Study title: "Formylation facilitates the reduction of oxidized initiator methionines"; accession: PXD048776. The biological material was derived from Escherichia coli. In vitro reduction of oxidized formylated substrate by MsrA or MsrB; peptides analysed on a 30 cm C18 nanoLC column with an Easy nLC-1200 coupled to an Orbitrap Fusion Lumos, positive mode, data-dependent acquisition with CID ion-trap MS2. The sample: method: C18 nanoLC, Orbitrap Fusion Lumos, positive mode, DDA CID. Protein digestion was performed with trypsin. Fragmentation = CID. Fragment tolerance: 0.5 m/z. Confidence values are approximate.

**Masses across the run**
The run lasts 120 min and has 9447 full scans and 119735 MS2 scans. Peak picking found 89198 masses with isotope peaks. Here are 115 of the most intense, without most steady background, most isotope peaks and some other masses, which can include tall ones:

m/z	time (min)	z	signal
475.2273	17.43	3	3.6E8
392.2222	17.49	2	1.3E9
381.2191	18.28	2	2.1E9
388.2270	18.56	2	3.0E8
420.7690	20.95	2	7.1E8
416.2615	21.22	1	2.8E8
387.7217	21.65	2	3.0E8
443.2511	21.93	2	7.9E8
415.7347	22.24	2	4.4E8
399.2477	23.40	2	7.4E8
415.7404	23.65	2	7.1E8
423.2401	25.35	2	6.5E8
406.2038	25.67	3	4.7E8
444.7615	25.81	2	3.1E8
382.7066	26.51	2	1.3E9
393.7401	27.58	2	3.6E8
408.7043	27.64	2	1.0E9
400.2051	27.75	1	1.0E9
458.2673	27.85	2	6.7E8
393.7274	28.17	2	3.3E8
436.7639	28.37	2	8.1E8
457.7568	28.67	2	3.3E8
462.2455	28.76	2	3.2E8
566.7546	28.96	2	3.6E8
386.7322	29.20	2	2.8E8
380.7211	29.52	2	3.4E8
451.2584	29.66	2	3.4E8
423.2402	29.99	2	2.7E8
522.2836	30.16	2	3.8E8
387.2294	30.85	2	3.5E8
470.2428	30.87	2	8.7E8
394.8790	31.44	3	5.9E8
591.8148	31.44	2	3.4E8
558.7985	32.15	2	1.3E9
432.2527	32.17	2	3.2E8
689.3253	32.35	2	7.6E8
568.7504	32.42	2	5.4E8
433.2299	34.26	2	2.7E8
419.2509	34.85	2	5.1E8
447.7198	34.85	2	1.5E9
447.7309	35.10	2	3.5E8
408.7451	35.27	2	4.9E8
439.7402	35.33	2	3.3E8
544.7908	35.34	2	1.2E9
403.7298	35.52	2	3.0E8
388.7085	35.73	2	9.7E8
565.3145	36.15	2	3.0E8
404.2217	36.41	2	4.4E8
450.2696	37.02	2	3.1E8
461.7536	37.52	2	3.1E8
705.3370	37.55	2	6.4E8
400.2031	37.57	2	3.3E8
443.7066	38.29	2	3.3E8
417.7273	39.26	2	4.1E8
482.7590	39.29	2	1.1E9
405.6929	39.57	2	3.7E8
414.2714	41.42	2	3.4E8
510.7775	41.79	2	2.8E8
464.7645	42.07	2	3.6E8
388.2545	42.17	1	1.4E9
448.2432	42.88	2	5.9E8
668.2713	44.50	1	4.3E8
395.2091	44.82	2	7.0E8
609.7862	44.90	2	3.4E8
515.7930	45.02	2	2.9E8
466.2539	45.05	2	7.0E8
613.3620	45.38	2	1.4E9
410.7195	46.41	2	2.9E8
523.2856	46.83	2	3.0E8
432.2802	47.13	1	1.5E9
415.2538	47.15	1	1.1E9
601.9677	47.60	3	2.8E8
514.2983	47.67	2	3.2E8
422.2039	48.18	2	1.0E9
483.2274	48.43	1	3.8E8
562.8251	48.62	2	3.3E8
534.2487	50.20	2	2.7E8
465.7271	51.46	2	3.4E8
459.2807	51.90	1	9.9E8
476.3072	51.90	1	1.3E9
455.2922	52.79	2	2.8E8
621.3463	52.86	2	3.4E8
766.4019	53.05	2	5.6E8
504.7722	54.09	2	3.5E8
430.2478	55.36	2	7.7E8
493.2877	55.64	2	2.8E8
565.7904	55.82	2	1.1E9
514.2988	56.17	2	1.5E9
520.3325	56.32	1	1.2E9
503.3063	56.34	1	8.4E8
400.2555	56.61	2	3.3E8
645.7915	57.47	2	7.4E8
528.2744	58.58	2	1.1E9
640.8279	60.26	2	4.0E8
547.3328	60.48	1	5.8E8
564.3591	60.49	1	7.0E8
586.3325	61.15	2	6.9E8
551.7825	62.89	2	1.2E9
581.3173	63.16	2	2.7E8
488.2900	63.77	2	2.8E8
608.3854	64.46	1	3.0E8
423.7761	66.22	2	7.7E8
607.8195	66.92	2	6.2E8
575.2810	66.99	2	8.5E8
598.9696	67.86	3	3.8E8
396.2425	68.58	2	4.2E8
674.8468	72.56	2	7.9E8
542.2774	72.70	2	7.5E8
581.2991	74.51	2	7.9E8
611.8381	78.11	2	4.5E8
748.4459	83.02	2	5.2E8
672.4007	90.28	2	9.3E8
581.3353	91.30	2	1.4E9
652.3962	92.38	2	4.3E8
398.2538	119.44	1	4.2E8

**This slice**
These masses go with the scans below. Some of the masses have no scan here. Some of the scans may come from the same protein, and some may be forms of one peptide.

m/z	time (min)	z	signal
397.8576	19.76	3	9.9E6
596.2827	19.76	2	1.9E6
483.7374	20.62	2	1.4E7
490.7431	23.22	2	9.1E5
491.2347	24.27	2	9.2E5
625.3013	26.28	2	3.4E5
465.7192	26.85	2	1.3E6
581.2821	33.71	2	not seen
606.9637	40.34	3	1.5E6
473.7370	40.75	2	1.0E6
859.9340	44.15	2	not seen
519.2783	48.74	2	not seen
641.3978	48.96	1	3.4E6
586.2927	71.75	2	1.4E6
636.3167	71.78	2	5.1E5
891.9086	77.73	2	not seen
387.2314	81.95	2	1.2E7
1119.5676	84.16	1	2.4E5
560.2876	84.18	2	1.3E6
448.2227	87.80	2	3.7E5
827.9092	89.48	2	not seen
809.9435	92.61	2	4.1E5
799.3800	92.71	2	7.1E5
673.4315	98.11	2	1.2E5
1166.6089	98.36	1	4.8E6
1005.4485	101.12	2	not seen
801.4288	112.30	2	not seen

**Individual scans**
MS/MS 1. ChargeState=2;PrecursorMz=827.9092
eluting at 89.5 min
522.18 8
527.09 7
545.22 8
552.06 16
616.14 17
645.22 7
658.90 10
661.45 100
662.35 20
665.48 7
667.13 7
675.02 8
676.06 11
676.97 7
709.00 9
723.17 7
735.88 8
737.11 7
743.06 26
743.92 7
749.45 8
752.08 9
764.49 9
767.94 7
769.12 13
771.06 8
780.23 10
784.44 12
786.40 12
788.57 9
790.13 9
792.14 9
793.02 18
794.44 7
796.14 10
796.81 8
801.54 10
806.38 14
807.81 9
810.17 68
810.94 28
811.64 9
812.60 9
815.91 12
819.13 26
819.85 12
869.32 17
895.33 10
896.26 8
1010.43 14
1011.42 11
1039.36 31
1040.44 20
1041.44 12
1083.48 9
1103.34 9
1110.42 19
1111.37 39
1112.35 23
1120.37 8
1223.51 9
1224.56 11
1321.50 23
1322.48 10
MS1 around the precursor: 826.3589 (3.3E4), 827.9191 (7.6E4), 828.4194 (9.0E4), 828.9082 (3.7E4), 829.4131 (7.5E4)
Likeliest peptide: N[Deamidated]GSTAIAGIM[Oxidation]AESFLR
Assignment confidence: uncertain, 50%
Not ruled out: none of these [uncertain, 50%]
Annotation: 522.18 (y4), 527.09 (b6-H2O), 545.22 (b6), 616.14 (b7), 645.22 (a8), 786.40 (b9), 869.32 (y7), 1039.36 (y9), 1040.44 (y9 iso1), 1110.42 (y10), 1223.51 (y11)

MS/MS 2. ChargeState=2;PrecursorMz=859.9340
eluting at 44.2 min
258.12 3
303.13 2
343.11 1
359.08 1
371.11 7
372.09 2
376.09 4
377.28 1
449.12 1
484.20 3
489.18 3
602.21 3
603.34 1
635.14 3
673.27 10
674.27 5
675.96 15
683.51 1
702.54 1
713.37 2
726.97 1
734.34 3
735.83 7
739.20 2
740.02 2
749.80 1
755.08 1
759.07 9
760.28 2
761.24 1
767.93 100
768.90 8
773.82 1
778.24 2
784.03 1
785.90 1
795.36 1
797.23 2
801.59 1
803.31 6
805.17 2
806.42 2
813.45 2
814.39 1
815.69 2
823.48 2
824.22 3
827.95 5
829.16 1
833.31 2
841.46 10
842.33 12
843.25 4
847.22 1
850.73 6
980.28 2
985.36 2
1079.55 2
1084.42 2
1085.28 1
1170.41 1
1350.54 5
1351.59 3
Likeliest peptide: IAPSPSSVM[Oxidation]VVGESGTGK
Assignment confidence: secure, 99%
Annotation: 635.14 (y7), 675.96 (y14++), 734.34 (y8), 739.20 (b8), 759.07 (y16-H2O++), 767.93 (y16++), 803.31 (y17++), 833.31 (y9), 980.28 (y10), 1350.54 (y14), 1351.59 (y14 iso1)

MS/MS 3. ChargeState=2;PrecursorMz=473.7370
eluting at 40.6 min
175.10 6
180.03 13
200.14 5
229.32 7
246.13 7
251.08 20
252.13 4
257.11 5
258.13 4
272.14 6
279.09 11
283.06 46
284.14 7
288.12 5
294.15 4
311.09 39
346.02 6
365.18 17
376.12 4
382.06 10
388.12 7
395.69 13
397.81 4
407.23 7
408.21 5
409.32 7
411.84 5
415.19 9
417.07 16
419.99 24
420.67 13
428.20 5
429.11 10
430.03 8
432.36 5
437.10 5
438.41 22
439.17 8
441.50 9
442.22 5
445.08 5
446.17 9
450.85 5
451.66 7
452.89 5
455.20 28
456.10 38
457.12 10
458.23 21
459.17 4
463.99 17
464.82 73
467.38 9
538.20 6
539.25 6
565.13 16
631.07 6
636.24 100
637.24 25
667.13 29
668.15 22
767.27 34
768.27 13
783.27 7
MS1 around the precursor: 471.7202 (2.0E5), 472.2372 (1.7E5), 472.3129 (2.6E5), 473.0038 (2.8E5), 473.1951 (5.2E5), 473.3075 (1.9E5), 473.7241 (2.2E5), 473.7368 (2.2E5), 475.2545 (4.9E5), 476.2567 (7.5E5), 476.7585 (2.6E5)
Likeliest peptide: YFASAPYK
Assignment confidence: probable, 95%
Annotation: 283.06 (a2), 311.09 (b2), 382.06 (b3), 407.23 (y3), 464.82 (precursor-H2O++), 565.13 (y5), 636.24 (y6), 783.27 (y7)

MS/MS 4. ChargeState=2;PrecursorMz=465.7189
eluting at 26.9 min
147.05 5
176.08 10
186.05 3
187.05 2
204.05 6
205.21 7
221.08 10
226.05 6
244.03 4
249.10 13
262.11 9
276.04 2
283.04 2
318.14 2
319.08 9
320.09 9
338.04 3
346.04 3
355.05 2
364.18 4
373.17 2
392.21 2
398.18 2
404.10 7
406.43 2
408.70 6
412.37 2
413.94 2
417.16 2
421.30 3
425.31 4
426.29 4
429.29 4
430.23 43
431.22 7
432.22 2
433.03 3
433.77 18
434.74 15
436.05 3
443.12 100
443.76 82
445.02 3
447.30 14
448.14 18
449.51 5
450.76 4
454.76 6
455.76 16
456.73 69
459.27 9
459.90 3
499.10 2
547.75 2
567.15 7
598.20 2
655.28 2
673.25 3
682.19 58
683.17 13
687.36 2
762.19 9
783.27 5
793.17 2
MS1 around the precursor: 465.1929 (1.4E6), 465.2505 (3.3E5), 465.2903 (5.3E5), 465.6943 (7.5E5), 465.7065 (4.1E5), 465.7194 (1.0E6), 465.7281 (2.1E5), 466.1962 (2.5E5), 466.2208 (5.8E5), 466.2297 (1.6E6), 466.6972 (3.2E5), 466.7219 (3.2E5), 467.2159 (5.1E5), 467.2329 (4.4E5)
Likeliest peptide: FTDYQTR
Assignment confidence: secure, 98%
Annotation: 221.08 (a2), 249.10 (b2), 276.04 (y2), 346.04 (b3-H2O), 364.18 (b3), 404.10 (y3), 456.73 (precursor-H2O++), 567.15 (y4), 655.28 (b5), 682.19 (y5), 683.17 (y5 iso1), 783.27 (y6)

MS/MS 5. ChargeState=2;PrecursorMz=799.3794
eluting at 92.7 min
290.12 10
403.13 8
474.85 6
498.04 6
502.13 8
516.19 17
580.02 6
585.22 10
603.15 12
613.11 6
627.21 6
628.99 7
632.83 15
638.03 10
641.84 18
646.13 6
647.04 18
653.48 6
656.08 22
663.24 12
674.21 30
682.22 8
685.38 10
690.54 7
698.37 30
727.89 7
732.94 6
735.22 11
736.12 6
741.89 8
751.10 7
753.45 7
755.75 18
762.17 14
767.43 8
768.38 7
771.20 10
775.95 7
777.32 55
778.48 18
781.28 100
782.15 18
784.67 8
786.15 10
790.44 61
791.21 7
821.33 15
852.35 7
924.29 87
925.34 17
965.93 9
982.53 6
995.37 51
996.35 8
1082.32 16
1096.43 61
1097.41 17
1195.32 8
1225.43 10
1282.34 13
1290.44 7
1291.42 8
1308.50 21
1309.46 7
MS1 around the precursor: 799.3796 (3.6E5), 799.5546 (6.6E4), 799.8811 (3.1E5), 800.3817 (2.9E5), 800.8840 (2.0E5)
Likeliest peptide: DSLGETAFNM[Oxidation]LLDR
Assignment confidence: secure, 99%
Annotation: 290.12 (y2), 403.13 (y3), 502.13 (b5), 516.19 (y4), 585.22 (b6-H2O), 603.15 (b6), 613.11 (y10++), 632.83 (y11-H2O++), 641.84 (y11++), 663.24 (y5), 674.21 (b7), 698.37 (y12++), 741.89 (y13++), 777.32 (y6), 778.48 (y6 iso1), 790.44 (precursor-H2O++), 821.33 (b8), 924.29 (y7), 925.34 (y7 iso1), 995.37 (y8), 996.35 (y8 iso1), 1082.32 (b10), 1096.43 (y9), 1097.41 (y9 iso1), 1195.32 (b11), 1225.43 (y10), 1290.44 (b12-H2O), 1291.42 (b12-NH3), 1308.50 (b12), 1309.46 (b12 iso1)

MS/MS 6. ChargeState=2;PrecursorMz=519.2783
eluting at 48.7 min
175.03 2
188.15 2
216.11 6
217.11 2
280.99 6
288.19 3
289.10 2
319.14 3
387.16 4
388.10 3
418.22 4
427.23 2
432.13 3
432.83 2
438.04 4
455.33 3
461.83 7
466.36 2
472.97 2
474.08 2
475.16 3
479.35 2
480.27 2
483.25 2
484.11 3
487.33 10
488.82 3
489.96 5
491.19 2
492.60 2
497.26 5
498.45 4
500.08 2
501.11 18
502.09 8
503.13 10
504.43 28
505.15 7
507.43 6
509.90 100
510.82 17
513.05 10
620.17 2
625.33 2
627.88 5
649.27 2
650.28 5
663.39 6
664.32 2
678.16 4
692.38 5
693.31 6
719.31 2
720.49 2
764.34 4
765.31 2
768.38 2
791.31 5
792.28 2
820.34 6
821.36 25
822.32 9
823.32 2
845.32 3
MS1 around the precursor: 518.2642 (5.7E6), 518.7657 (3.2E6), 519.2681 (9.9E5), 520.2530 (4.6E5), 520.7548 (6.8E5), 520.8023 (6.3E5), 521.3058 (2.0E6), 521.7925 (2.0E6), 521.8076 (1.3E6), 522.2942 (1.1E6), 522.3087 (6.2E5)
Likeliest peptide: M[Oxidation]VLM[Oxidation]IVSGR
Assignment confidence: secure, 98%
Annotation: 319.14 (y3), 418.22 (y4), 507.43 (b4), 509.90 (precursor-H2O++), 791.31 (y7), 792.28 (y7 iso1)

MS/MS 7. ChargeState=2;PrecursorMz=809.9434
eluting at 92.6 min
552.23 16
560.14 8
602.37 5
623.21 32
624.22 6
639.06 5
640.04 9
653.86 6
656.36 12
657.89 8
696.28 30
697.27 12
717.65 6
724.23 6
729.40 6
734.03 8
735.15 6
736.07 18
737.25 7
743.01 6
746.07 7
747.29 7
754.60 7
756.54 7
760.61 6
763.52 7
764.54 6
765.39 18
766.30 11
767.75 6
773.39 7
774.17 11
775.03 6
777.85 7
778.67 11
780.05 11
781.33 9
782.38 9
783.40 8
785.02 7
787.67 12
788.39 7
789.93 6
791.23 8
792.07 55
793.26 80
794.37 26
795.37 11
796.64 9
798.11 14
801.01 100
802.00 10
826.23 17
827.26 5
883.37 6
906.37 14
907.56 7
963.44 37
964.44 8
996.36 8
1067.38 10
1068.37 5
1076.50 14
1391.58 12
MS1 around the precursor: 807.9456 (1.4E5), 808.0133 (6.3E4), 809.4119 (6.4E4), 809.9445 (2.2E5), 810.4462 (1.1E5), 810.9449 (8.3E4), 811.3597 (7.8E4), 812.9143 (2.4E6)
Likeliest peptide: QVADELGIGIATLYR
Assignment confidence: secure, 99%
Annotation: 552.23 (y4), 623.21 (y5), 624.22 (y5 iso1), 639.06 (b6-NH3), 696.28 (y13++ or b7-NH3), 793.26 (y7), 794.37 (y7 iso1), 801.01 (precursor-H2O++), 826.23 (b8), 827.26 (b8 iso1), 883.37 (b9), 906.37 (y8), 907.56 (y8 iso1), 963.44 (y9), 964.44 (y9 iso1), 996.36 (b10), 1067.38 (b11), 1068.37 (b11 iso1), 1076.50 (y10), 1391.58 (y13)

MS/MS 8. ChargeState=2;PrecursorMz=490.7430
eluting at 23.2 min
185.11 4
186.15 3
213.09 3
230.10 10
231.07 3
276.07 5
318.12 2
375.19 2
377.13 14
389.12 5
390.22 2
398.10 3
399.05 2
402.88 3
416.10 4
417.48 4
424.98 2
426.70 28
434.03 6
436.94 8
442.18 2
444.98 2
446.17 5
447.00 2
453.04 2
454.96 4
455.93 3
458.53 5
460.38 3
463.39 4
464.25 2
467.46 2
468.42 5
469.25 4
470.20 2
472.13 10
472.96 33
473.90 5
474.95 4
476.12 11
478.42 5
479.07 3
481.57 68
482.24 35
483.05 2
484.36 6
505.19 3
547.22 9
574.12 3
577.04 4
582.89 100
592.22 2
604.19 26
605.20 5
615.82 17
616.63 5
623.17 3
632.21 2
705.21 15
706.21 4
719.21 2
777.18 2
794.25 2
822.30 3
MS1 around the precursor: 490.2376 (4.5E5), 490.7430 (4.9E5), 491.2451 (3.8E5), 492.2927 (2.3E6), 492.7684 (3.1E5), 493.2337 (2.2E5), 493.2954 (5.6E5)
Likeliest peptide: GAFTGASANGK
Assignment confidence: secure, 99%
Annotation: 276.07 (b3), 318.12 (y3), 377.13 (b4), 389.12 (y4), 416.10 (b5-H2O), 426.70 (y9++), 434.03 (b5), 476.12 (y5), 481.57 (precursor-H2O++), 505.19 (b6), 547.22 (y6), 574.12 (b7-H2O), 592.22 (b7), 604.19 (y7), 605.20 (y7 iso1), 705.21 (y8), 706.21 (y8 iso1), 777.18 (b9)

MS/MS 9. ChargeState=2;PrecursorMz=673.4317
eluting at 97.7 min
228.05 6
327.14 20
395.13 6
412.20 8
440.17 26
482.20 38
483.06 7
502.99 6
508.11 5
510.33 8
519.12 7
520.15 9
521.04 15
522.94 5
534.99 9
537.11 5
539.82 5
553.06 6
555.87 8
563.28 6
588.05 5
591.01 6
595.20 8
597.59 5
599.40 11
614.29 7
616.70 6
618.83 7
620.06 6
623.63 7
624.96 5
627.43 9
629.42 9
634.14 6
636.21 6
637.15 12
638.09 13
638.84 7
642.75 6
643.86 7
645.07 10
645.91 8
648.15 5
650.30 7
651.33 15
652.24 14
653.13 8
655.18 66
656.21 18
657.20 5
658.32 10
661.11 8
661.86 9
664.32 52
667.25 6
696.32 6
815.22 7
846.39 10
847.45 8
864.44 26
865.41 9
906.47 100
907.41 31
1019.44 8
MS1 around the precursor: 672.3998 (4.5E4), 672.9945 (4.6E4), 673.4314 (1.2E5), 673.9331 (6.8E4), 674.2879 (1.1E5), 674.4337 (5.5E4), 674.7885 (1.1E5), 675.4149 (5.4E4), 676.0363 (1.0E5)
Likeliest peptide: LNVIPITLPPLR
Assignment confidence: secure, 99%
Annotation: 228.05 (b2), 327.14 (b3), 412.20 (a4), 440.17 (b4), 482.20 (y4), 483.06 (y4 iso1), 510.33 (y9++), 520.15 (b5-NH3), 537.11 (b5), 595.20 (y5), 650.30 (b6), 664.32 (precursor-H2O++), 696.32 (y6), 846.39 (b8-H2O), 864.44 (b8), 865.41 (b8 iso1), 906.47 (y8), 907.41 (y8 iso1)

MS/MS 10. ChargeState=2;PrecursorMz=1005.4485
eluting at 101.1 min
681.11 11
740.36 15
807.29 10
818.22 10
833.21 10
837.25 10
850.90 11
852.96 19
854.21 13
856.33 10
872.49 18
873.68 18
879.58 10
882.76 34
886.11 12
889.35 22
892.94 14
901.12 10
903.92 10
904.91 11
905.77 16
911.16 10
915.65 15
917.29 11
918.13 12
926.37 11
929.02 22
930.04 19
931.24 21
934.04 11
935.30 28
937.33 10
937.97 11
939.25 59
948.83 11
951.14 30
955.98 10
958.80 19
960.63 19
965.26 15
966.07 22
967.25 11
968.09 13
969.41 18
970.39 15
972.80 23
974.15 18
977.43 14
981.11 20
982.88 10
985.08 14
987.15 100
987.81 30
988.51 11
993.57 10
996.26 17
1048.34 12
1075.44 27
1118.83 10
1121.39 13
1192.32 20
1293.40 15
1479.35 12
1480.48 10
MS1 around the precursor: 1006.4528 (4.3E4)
Likeliest peptide: M[Oxidation]NIDTDTQWATWEGVLN
Assignment confidence: probable, 90%
Annotation: 807.29 (b7), 818.22 (y7), 889.35 (y8), 917.29 (b8-H2O), 935.30 (b8), 1075.44 (y9), 1121.39 (b9), 1192.32 (b10), 1293.40 (b11)

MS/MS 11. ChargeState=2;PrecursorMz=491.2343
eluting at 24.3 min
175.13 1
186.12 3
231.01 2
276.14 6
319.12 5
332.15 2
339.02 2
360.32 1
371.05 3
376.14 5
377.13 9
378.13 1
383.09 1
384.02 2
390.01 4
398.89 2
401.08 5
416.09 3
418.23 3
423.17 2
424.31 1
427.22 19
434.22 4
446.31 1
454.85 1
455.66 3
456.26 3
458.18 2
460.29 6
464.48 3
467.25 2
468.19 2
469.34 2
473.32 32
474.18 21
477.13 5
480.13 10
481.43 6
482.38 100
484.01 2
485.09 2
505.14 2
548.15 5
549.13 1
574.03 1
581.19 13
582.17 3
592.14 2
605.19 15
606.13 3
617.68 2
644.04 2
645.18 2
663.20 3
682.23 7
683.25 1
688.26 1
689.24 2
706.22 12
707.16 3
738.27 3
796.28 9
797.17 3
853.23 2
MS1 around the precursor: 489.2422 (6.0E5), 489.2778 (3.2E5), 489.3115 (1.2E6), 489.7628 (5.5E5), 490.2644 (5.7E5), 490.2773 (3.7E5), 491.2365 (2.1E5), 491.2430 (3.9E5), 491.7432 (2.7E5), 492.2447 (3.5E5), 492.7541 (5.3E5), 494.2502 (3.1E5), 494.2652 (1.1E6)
Against scan 8, the neutral mass is about 0.98 Da heavier. Shared peaks include that scan's b3, b4, b5, b6 and b7.
Likeliest peptide: GAFTGASAN[Deamidated]GK
Assignment confidence: secure, 98%
Annotation: 186.12 (y2-H2O), 276.14 (b3), 319.12 (y3), 377.13 (b4), 378.13 (b4 iso1), 416.09 (b5-H2O), 427.22 (y9++), 434.22 (b5), 482.38 (precursor-H2O++), 505.14 (b6), 548.15 (y6), 549.13 (y6 iso1), 592.14 (b7), 605.19 (y7), 606.13 (y7 iso1), 663.20 (b8), 689.24 (y8-NH3), 706.22 (y8), 707.16 (y8 iso1), 853.23 (y9)

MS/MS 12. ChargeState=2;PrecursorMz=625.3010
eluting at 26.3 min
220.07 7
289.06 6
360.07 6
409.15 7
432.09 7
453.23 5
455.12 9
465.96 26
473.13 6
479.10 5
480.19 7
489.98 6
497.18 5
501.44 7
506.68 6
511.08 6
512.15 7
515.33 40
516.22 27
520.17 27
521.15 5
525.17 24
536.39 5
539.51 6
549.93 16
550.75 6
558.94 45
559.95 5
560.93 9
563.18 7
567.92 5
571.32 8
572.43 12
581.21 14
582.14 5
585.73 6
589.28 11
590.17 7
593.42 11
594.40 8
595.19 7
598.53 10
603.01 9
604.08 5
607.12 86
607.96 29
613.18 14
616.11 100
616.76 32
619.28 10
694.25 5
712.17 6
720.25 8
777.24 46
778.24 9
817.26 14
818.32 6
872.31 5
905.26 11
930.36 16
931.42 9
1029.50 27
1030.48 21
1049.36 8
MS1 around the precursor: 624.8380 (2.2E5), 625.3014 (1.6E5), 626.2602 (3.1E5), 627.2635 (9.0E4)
Likeliest peptide: SLGSQGTVC[Carbamidomethyl]AGGR
Assignment confidence: secure, 99%
Annotation: 289.06 (y3), 360.07 (y4), 453.23 (y9++), 455.12 (b5-H2O), 473.13 (b5), 512.15 (b6-H2O), 520.17 (y5), 521.15 (y5 iso1), 525.17 (y11++), 613.18 (b7-H2O), 616.11 (precursor-H2O++), 619.28 (y6), 712.17 (b8-H2O), 720.25 (y7), 777.24 (y8), 778.24 (y8 iso1), 872.31 (b9-H2O), 905.26 (y9), 1049.36 (y11)

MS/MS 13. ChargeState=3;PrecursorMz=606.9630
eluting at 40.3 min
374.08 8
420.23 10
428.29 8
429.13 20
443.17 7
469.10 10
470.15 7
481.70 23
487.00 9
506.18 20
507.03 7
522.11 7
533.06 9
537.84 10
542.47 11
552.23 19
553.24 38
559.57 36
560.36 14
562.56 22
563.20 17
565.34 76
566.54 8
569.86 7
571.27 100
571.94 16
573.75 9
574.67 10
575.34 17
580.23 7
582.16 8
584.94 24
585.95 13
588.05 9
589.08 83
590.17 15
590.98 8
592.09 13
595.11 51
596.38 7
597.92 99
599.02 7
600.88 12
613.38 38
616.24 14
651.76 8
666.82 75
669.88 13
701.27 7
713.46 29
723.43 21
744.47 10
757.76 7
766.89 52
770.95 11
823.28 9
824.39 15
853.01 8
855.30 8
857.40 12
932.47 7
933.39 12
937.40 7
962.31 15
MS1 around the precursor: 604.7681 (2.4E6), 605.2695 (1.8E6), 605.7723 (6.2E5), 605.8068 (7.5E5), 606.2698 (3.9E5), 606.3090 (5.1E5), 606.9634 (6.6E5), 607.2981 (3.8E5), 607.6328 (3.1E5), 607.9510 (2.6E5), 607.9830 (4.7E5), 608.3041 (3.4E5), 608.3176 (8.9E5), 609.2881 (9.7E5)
Likeliest peptide: no confident match

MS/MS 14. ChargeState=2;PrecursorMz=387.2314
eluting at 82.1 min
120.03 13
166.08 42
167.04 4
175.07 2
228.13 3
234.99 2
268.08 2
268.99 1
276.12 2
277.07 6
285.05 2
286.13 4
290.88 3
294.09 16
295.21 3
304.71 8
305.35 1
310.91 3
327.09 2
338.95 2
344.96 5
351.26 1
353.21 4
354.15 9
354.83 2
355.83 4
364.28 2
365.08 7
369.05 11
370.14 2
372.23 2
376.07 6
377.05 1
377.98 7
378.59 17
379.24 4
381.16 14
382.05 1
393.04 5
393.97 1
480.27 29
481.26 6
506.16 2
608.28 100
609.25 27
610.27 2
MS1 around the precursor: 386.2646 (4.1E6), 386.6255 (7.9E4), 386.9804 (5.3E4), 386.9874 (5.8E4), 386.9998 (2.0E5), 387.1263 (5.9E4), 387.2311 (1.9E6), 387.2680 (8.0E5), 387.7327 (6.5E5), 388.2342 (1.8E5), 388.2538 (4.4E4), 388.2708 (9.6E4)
Likeliest peptide: APVIVQF
Assignment confidence: probable, 95%
Annotation: 120.03 (immonium F), 166.08 (y1), 268.08 (b3), 276.12 (y2-H2O), 277.07 (y2-NH3), 294.09 (y2), 353.21 (a4), 376.07 (y3-NH3), 377.05 (y3-NH3 iso1), 381.16 (b4), 382.05 (b4 iso1), 393.04 (y3), 393.97 (y3 iso1), 480.27 (b5), 481.26 (b5 iso1), 608.28 (b6), 609.25 (b6 iso1)

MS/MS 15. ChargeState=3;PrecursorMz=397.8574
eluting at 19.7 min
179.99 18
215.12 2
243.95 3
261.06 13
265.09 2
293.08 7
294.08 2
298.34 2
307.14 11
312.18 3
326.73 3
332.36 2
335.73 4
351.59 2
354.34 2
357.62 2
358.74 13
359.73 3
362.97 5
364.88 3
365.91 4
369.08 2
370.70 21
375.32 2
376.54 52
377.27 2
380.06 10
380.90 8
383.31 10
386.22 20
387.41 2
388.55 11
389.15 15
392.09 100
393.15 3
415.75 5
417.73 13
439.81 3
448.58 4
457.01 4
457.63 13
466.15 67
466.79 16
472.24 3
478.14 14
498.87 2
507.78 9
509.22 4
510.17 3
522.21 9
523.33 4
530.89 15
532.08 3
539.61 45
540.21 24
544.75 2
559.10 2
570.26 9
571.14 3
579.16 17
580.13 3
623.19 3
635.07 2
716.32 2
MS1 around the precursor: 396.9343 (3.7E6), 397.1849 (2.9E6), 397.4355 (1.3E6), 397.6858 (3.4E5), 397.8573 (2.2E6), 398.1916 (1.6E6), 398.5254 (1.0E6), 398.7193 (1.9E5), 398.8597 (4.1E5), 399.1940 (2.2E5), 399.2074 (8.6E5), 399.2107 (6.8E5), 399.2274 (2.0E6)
Likeliest peptide: LM[Oxidation]TNHGGGNFK
Assignment confidence: secure, 99%
Annotation: 261.06 (b2), 307.14 (b5++), 335.73 (b6++), 358.74 (y7++), 392.09 (precursor-H2O+++), 415.75 (y8++), 466.15 (y9++), 522.21 (y5), 530.89 (y10-H2O++), 539.61 (y10++), 579.16 (y6), 580.13 (y6 iso1), 716.32 (y7)

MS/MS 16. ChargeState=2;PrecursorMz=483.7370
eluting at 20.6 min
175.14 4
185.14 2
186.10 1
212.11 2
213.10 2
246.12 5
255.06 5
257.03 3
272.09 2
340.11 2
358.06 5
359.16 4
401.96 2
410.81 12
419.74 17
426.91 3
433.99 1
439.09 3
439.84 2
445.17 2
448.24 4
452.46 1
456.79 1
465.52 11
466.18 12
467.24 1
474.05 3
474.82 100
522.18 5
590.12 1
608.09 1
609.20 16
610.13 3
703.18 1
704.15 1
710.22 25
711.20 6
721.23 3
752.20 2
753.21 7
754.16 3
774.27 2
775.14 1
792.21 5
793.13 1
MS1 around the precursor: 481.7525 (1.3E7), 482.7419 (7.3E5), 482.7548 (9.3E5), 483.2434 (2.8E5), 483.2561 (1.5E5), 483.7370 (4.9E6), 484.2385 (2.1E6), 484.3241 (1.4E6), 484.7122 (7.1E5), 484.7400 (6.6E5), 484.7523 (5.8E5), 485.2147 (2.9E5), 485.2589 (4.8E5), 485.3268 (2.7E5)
Likeliest peptide: AGQTSM[Dioxidation]IAR
Assignment confidence: probable, 90%
Annotation: 175.14 (y1), 246.12 (y2), 257.03 (b3), 358.06 (b4), 359.16 (y3), 410.81 (y7-H2O++), 419.74 (y7++), 445.17 (b5), 448.24 (y8++), 474.82 (precursor-H2O++), 522.18 (y4), 609.20 (y5), 610.13 (y5 iso1), 710.22 (y6), 711.20 (y6 iso1), 721.23 (b7), 792.21 (b8), 793.13 (b8 iso1)

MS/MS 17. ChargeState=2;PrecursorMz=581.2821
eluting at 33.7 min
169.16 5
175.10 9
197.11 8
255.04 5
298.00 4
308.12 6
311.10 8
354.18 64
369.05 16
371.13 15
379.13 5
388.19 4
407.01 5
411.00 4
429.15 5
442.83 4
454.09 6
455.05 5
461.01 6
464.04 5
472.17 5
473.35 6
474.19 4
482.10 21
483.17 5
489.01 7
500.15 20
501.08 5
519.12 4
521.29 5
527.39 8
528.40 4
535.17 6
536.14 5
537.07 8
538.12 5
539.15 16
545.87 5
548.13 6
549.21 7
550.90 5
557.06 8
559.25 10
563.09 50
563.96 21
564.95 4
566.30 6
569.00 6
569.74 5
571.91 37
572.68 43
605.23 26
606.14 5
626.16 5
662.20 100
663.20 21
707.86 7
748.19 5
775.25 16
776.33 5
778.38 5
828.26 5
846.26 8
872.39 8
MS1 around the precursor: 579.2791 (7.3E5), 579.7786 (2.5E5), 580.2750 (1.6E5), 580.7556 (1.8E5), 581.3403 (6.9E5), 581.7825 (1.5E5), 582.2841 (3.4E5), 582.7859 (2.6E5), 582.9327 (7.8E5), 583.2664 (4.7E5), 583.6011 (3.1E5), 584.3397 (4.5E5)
Likeliest peptide: EGEALGPVM[Oxidation]SR
Assignment confidence: probable, 85%
Not ruled out: none of these [outside chance, 15%]
Annotation: 175.10 (y1), 298.00 (b3-H2O), 369.05 (b4-H2O), 482.10 (b5-H2O), 483.17 (b5-H2O iso1), 500.15 (b5), 501.08 (b5 iso1), 539.15 (b6-H2O), 557.06 (b6), 571.91 (precursor-H2O++), 605.23 (y5), 606.14 (y5 iso1), 662.20 (y6), 663.20 (y6 iso1), 775.25 (y7), 776.33 (y7 iso1), 828.26 (y8-H2O), 846.26 (y8), 872.39 (a9)

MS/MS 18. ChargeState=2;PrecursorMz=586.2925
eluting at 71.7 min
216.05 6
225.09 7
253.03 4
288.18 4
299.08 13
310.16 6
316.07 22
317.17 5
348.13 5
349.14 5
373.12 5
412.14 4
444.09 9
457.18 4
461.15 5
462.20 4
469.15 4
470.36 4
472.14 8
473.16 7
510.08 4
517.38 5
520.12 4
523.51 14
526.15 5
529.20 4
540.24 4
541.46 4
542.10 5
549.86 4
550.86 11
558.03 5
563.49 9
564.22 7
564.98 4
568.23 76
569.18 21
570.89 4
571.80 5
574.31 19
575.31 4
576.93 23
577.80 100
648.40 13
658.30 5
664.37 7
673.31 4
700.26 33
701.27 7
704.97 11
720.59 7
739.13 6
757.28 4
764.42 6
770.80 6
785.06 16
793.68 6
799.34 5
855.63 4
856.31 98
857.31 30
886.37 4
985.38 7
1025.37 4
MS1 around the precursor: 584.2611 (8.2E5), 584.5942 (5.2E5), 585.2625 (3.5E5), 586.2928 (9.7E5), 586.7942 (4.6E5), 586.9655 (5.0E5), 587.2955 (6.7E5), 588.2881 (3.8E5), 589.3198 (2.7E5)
Likeliest peptide: WEGVLNYYK
Assignment confidence: secure, 99%
Annotation: 310.16 (y2), 316.07 (b2), 373.12 (b3), 444.09 (a4), 472.14 (b4), 473.16 (y3), 700.26 (y5), 701.27 (y5 iso1), 799.34 (y6), 856.31 (y7), 857.31 (y7 iso1), 985.38 (y8), 1025.37 (b8)

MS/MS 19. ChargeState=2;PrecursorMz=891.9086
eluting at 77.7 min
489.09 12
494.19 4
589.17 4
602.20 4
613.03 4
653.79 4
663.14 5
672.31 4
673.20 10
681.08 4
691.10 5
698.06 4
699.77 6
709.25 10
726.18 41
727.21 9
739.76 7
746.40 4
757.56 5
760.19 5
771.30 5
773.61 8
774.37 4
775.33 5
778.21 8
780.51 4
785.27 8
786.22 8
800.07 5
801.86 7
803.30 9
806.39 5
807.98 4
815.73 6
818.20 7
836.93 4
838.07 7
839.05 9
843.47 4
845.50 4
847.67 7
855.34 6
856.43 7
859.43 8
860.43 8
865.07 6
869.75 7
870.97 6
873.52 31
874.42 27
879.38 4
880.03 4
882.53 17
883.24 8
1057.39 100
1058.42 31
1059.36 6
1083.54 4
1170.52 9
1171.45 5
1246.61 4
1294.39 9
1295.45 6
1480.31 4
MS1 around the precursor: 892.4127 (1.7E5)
Likeliest peptide: GM[Dioxidation]NDYLPGETAIWQR
Assignment confidence: probable, 85%
Not ruled out: none of these [outside chance, 15%]
Annotation: 489.09 (y3), 602.20 (y4), 613.03 (b5), 673.20 (y5), 698.06 (a6), 709.25 (b6-NH3), 726.18 (b6), 727.21 (b6 iso1), 882.53 (precursor-H2O++), 1057.39 (y9), 1058.42 (y9 iso1), 1170.52 (y10), 1171.45 (y10 iso1), 1294.39 (b12), 1295.45 (b12 iso1)

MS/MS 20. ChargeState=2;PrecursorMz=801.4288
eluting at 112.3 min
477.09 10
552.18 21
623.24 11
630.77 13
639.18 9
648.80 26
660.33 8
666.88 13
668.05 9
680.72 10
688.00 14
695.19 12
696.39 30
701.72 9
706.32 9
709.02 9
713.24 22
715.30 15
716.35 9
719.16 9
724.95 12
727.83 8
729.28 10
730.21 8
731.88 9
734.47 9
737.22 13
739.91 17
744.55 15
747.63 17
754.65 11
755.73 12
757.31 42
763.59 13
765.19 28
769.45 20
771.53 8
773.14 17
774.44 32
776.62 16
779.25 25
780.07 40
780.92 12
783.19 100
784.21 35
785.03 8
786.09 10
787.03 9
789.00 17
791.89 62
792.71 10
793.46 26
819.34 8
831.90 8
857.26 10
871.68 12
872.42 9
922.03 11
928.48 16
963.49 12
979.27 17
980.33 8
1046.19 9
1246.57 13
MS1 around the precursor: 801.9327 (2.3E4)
Relative to scan 7, this peptide measures about 17.03 Da lighter. The peaks in common include scan 7's y4, y5, y7 and y9. Shifted by that mass: that scan's b10 to 979.27.
Likeliest peptide: [Gln->pyro-Glu]-QVADELGIGIATLYR
Assignment confidence: probable, 90%
Annotation: 552.18 (y4), 623.24 (y5), 639.18 (b6), 696.39 (b7 or y13++), 793.46 (y7), 963.49 (y9), 979.27 (b10), 980.33 (b10 iso1), 1246.57 (b13-H2O)

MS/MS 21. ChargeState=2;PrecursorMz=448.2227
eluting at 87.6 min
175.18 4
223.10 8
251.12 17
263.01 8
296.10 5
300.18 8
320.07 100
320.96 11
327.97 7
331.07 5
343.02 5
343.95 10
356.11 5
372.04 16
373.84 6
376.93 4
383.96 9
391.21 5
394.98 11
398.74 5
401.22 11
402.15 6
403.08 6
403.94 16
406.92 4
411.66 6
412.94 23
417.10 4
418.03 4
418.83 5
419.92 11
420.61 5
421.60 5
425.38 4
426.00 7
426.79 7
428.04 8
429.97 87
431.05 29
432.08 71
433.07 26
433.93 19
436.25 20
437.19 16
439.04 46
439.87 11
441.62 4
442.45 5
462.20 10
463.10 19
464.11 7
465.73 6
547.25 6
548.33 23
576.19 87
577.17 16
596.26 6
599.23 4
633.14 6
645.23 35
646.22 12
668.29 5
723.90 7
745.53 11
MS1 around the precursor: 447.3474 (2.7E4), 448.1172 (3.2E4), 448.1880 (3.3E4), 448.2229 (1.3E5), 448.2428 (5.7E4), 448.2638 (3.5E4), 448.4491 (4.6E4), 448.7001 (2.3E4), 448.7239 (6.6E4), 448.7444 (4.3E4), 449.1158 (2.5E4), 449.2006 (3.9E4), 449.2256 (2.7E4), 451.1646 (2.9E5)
Likeliest peptide: LWYIGPM[Oxidation]
Assignment confidence: favoured, 75%
Not ruled out: LWYIGP[Oxidation]M [outside chance, 10%]
Annotation (first sequence): 263.01 (y2), 300.18 (b2), 320.07 (y3), 439.04 (precursor-H2O++), 463.10 (b3), 464.11 (b3 iso1), 576.19 (b4), 577.17 (b4 iso1), 596.26 (y5), 633.14 (b5)

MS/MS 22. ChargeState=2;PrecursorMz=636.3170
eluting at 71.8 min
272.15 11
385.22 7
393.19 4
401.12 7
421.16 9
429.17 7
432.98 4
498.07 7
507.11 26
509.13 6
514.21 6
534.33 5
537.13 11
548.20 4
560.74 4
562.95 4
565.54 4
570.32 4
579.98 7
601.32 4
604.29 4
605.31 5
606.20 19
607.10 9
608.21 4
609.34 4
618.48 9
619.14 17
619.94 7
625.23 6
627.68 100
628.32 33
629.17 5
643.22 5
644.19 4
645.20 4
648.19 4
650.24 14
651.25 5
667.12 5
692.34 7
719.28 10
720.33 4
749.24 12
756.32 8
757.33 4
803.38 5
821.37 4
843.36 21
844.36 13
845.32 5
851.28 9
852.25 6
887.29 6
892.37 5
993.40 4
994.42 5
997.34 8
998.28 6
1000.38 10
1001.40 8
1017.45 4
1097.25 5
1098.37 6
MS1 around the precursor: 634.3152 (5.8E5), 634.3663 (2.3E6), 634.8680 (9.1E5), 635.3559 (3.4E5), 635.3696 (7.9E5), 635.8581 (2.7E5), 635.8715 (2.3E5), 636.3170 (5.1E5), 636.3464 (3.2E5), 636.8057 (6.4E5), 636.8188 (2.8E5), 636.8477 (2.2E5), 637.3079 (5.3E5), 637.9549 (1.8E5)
Likeliest peptide: DYTAESALFVR
Assignment confidence: secure, 99%
Annotation: 421.16 (y3), 432.98 (b4-H2O), 534.33 (y4), 605.31 (y5), 627.68 (precursor-H2O++), 667.12 (b6), 692.34 (y6), 803.38 (y7-H2O), 821.37 (y7), 851.28 (b8), 852.25 (b8 iso1), 892.37 (y8), 993.40 (y9)

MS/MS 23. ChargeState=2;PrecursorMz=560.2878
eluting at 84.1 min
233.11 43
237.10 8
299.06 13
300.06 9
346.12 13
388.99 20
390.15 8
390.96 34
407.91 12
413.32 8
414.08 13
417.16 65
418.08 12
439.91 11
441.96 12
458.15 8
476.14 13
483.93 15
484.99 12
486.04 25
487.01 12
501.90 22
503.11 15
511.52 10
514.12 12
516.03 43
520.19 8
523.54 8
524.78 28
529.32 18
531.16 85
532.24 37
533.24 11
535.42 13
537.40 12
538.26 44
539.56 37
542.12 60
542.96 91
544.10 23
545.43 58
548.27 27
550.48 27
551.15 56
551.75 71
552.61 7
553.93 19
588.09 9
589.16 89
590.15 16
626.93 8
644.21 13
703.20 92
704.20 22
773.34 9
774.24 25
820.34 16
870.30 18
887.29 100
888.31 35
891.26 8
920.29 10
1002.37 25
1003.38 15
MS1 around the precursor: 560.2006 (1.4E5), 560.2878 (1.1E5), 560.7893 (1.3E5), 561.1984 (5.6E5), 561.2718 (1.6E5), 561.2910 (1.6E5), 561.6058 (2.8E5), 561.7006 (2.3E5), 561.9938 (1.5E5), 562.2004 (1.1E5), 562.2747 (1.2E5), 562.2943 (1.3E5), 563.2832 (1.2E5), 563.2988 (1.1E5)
Likeliest peptide: AFQELNAIDV
Assignment confidence: secure, 99%
Annotation: 233.11 (y2), 346.12 (y3), 417.16 (y4), 418.08 (y4 iso1), 458.15 (b4-H2O), 476.14 (b4), 514.12 (y5-NH3), 531.16 (y5), 532.24 (y5 iso1), 551.15 (precursor-H2O++), 589.16 (b5), 590.15 (b5 iso1), 644.21 (y6), 703.20 (b6), 704.20 (b6 iso1), 773.34 (y7), 774.24 (b7), 870.30 (b8-NH3), 887.29 (b8), 888.31 (b8 iso1), 1002.37 (b9), 1003.38 (b9 iso1)

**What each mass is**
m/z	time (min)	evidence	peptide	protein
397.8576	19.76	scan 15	LM[Oxidation]TNHGGGNFK	hisS
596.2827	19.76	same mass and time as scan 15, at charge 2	LM[Oxidation]TNHGGGNFK	hisS
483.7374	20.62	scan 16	AGQTSM[Dioxidation]IAR	fbaA
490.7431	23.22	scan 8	GAFTGASANGK	uacR
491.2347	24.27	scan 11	GAFTGASAN[Deamidated]GK	uacR
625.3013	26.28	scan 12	SLGSQGTVC[Carbamidomethyl]AGGR	hisS
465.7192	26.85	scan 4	FTDYQTR	mrdA
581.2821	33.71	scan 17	EGEALGPVM[Oxidation]SR	yjjX
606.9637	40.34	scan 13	unknown	-
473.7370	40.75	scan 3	YFASAPYK	mrdA
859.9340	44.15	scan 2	IAPSPSSVM[Oxidation]VVGESGTGK	uacR
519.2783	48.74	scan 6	M[Oxidation]VLM[Oxidation]IVSGR	rapZ
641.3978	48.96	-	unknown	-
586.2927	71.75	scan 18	WEGVLNYYK	fbaA
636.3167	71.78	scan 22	DYTAESALFVR	mrdA
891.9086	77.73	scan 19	GM[Dioxidation]NDYLPGETAIWQR	hisS
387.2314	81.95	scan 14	APVIVQF	fbaA
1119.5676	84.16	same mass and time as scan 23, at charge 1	AFQELNAIDV	fbaA
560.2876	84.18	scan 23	AFQELNAIDV	fbaA
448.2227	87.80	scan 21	LWYIGPM[Oxidation] (site uncertain)	hisS
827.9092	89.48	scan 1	N[Deamidated]GSTAIAGIM[Oxidation]AESFLR (uncertain)	aroH, if the peptide is right
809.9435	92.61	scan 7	QVADELGIGIATLYR	uacR
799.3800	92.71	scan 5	DSLGETAFNM[Oxidation]LLDR	purR
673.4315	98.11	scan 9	LNVIPITLPPLR	uacR
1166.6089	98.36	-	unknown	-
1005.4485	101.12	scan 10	M[Oxidation]NIDTDTQWATWEGVLN	fbaA
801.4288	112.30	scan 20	[Gln->pyro-Glu]-QVADELGIGIATLYR	uacR

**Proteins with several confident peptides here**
- Scans 2, 7, 8, 9, 11 and 20: 4 peptides of Putative uric acid sigma-54-dependent transcriptional regulator UacR (uacR, Q46802). These scans cover residues 289-306, 347-357, 434-445 and 568-582 of its 592 residues.
- Scans 3, 4 and 22: 3 peptides of Peptidoglycan D,D-transpeptidase MrdA (mrdA, P0AD67). These scans cover residues 9-19, 47-53 and 533-540 of its 633 residues.
- Scans 10, 14, 16, 18 and 23: 5 peptides of Fructose-bisphosphate aldolase class 2 (fbaA, P0AB72). These scans cover residues 55-61, 286-305, 337-345 and 349-358 of its 359 residues.
- Scans 12, 15, 19 and 21: 4 peptides of Histidine--tRNA ligase (hisS, P60908). These scans cover residues 10-24, 105-111, 275-287 and 360-370 of its 424 residues.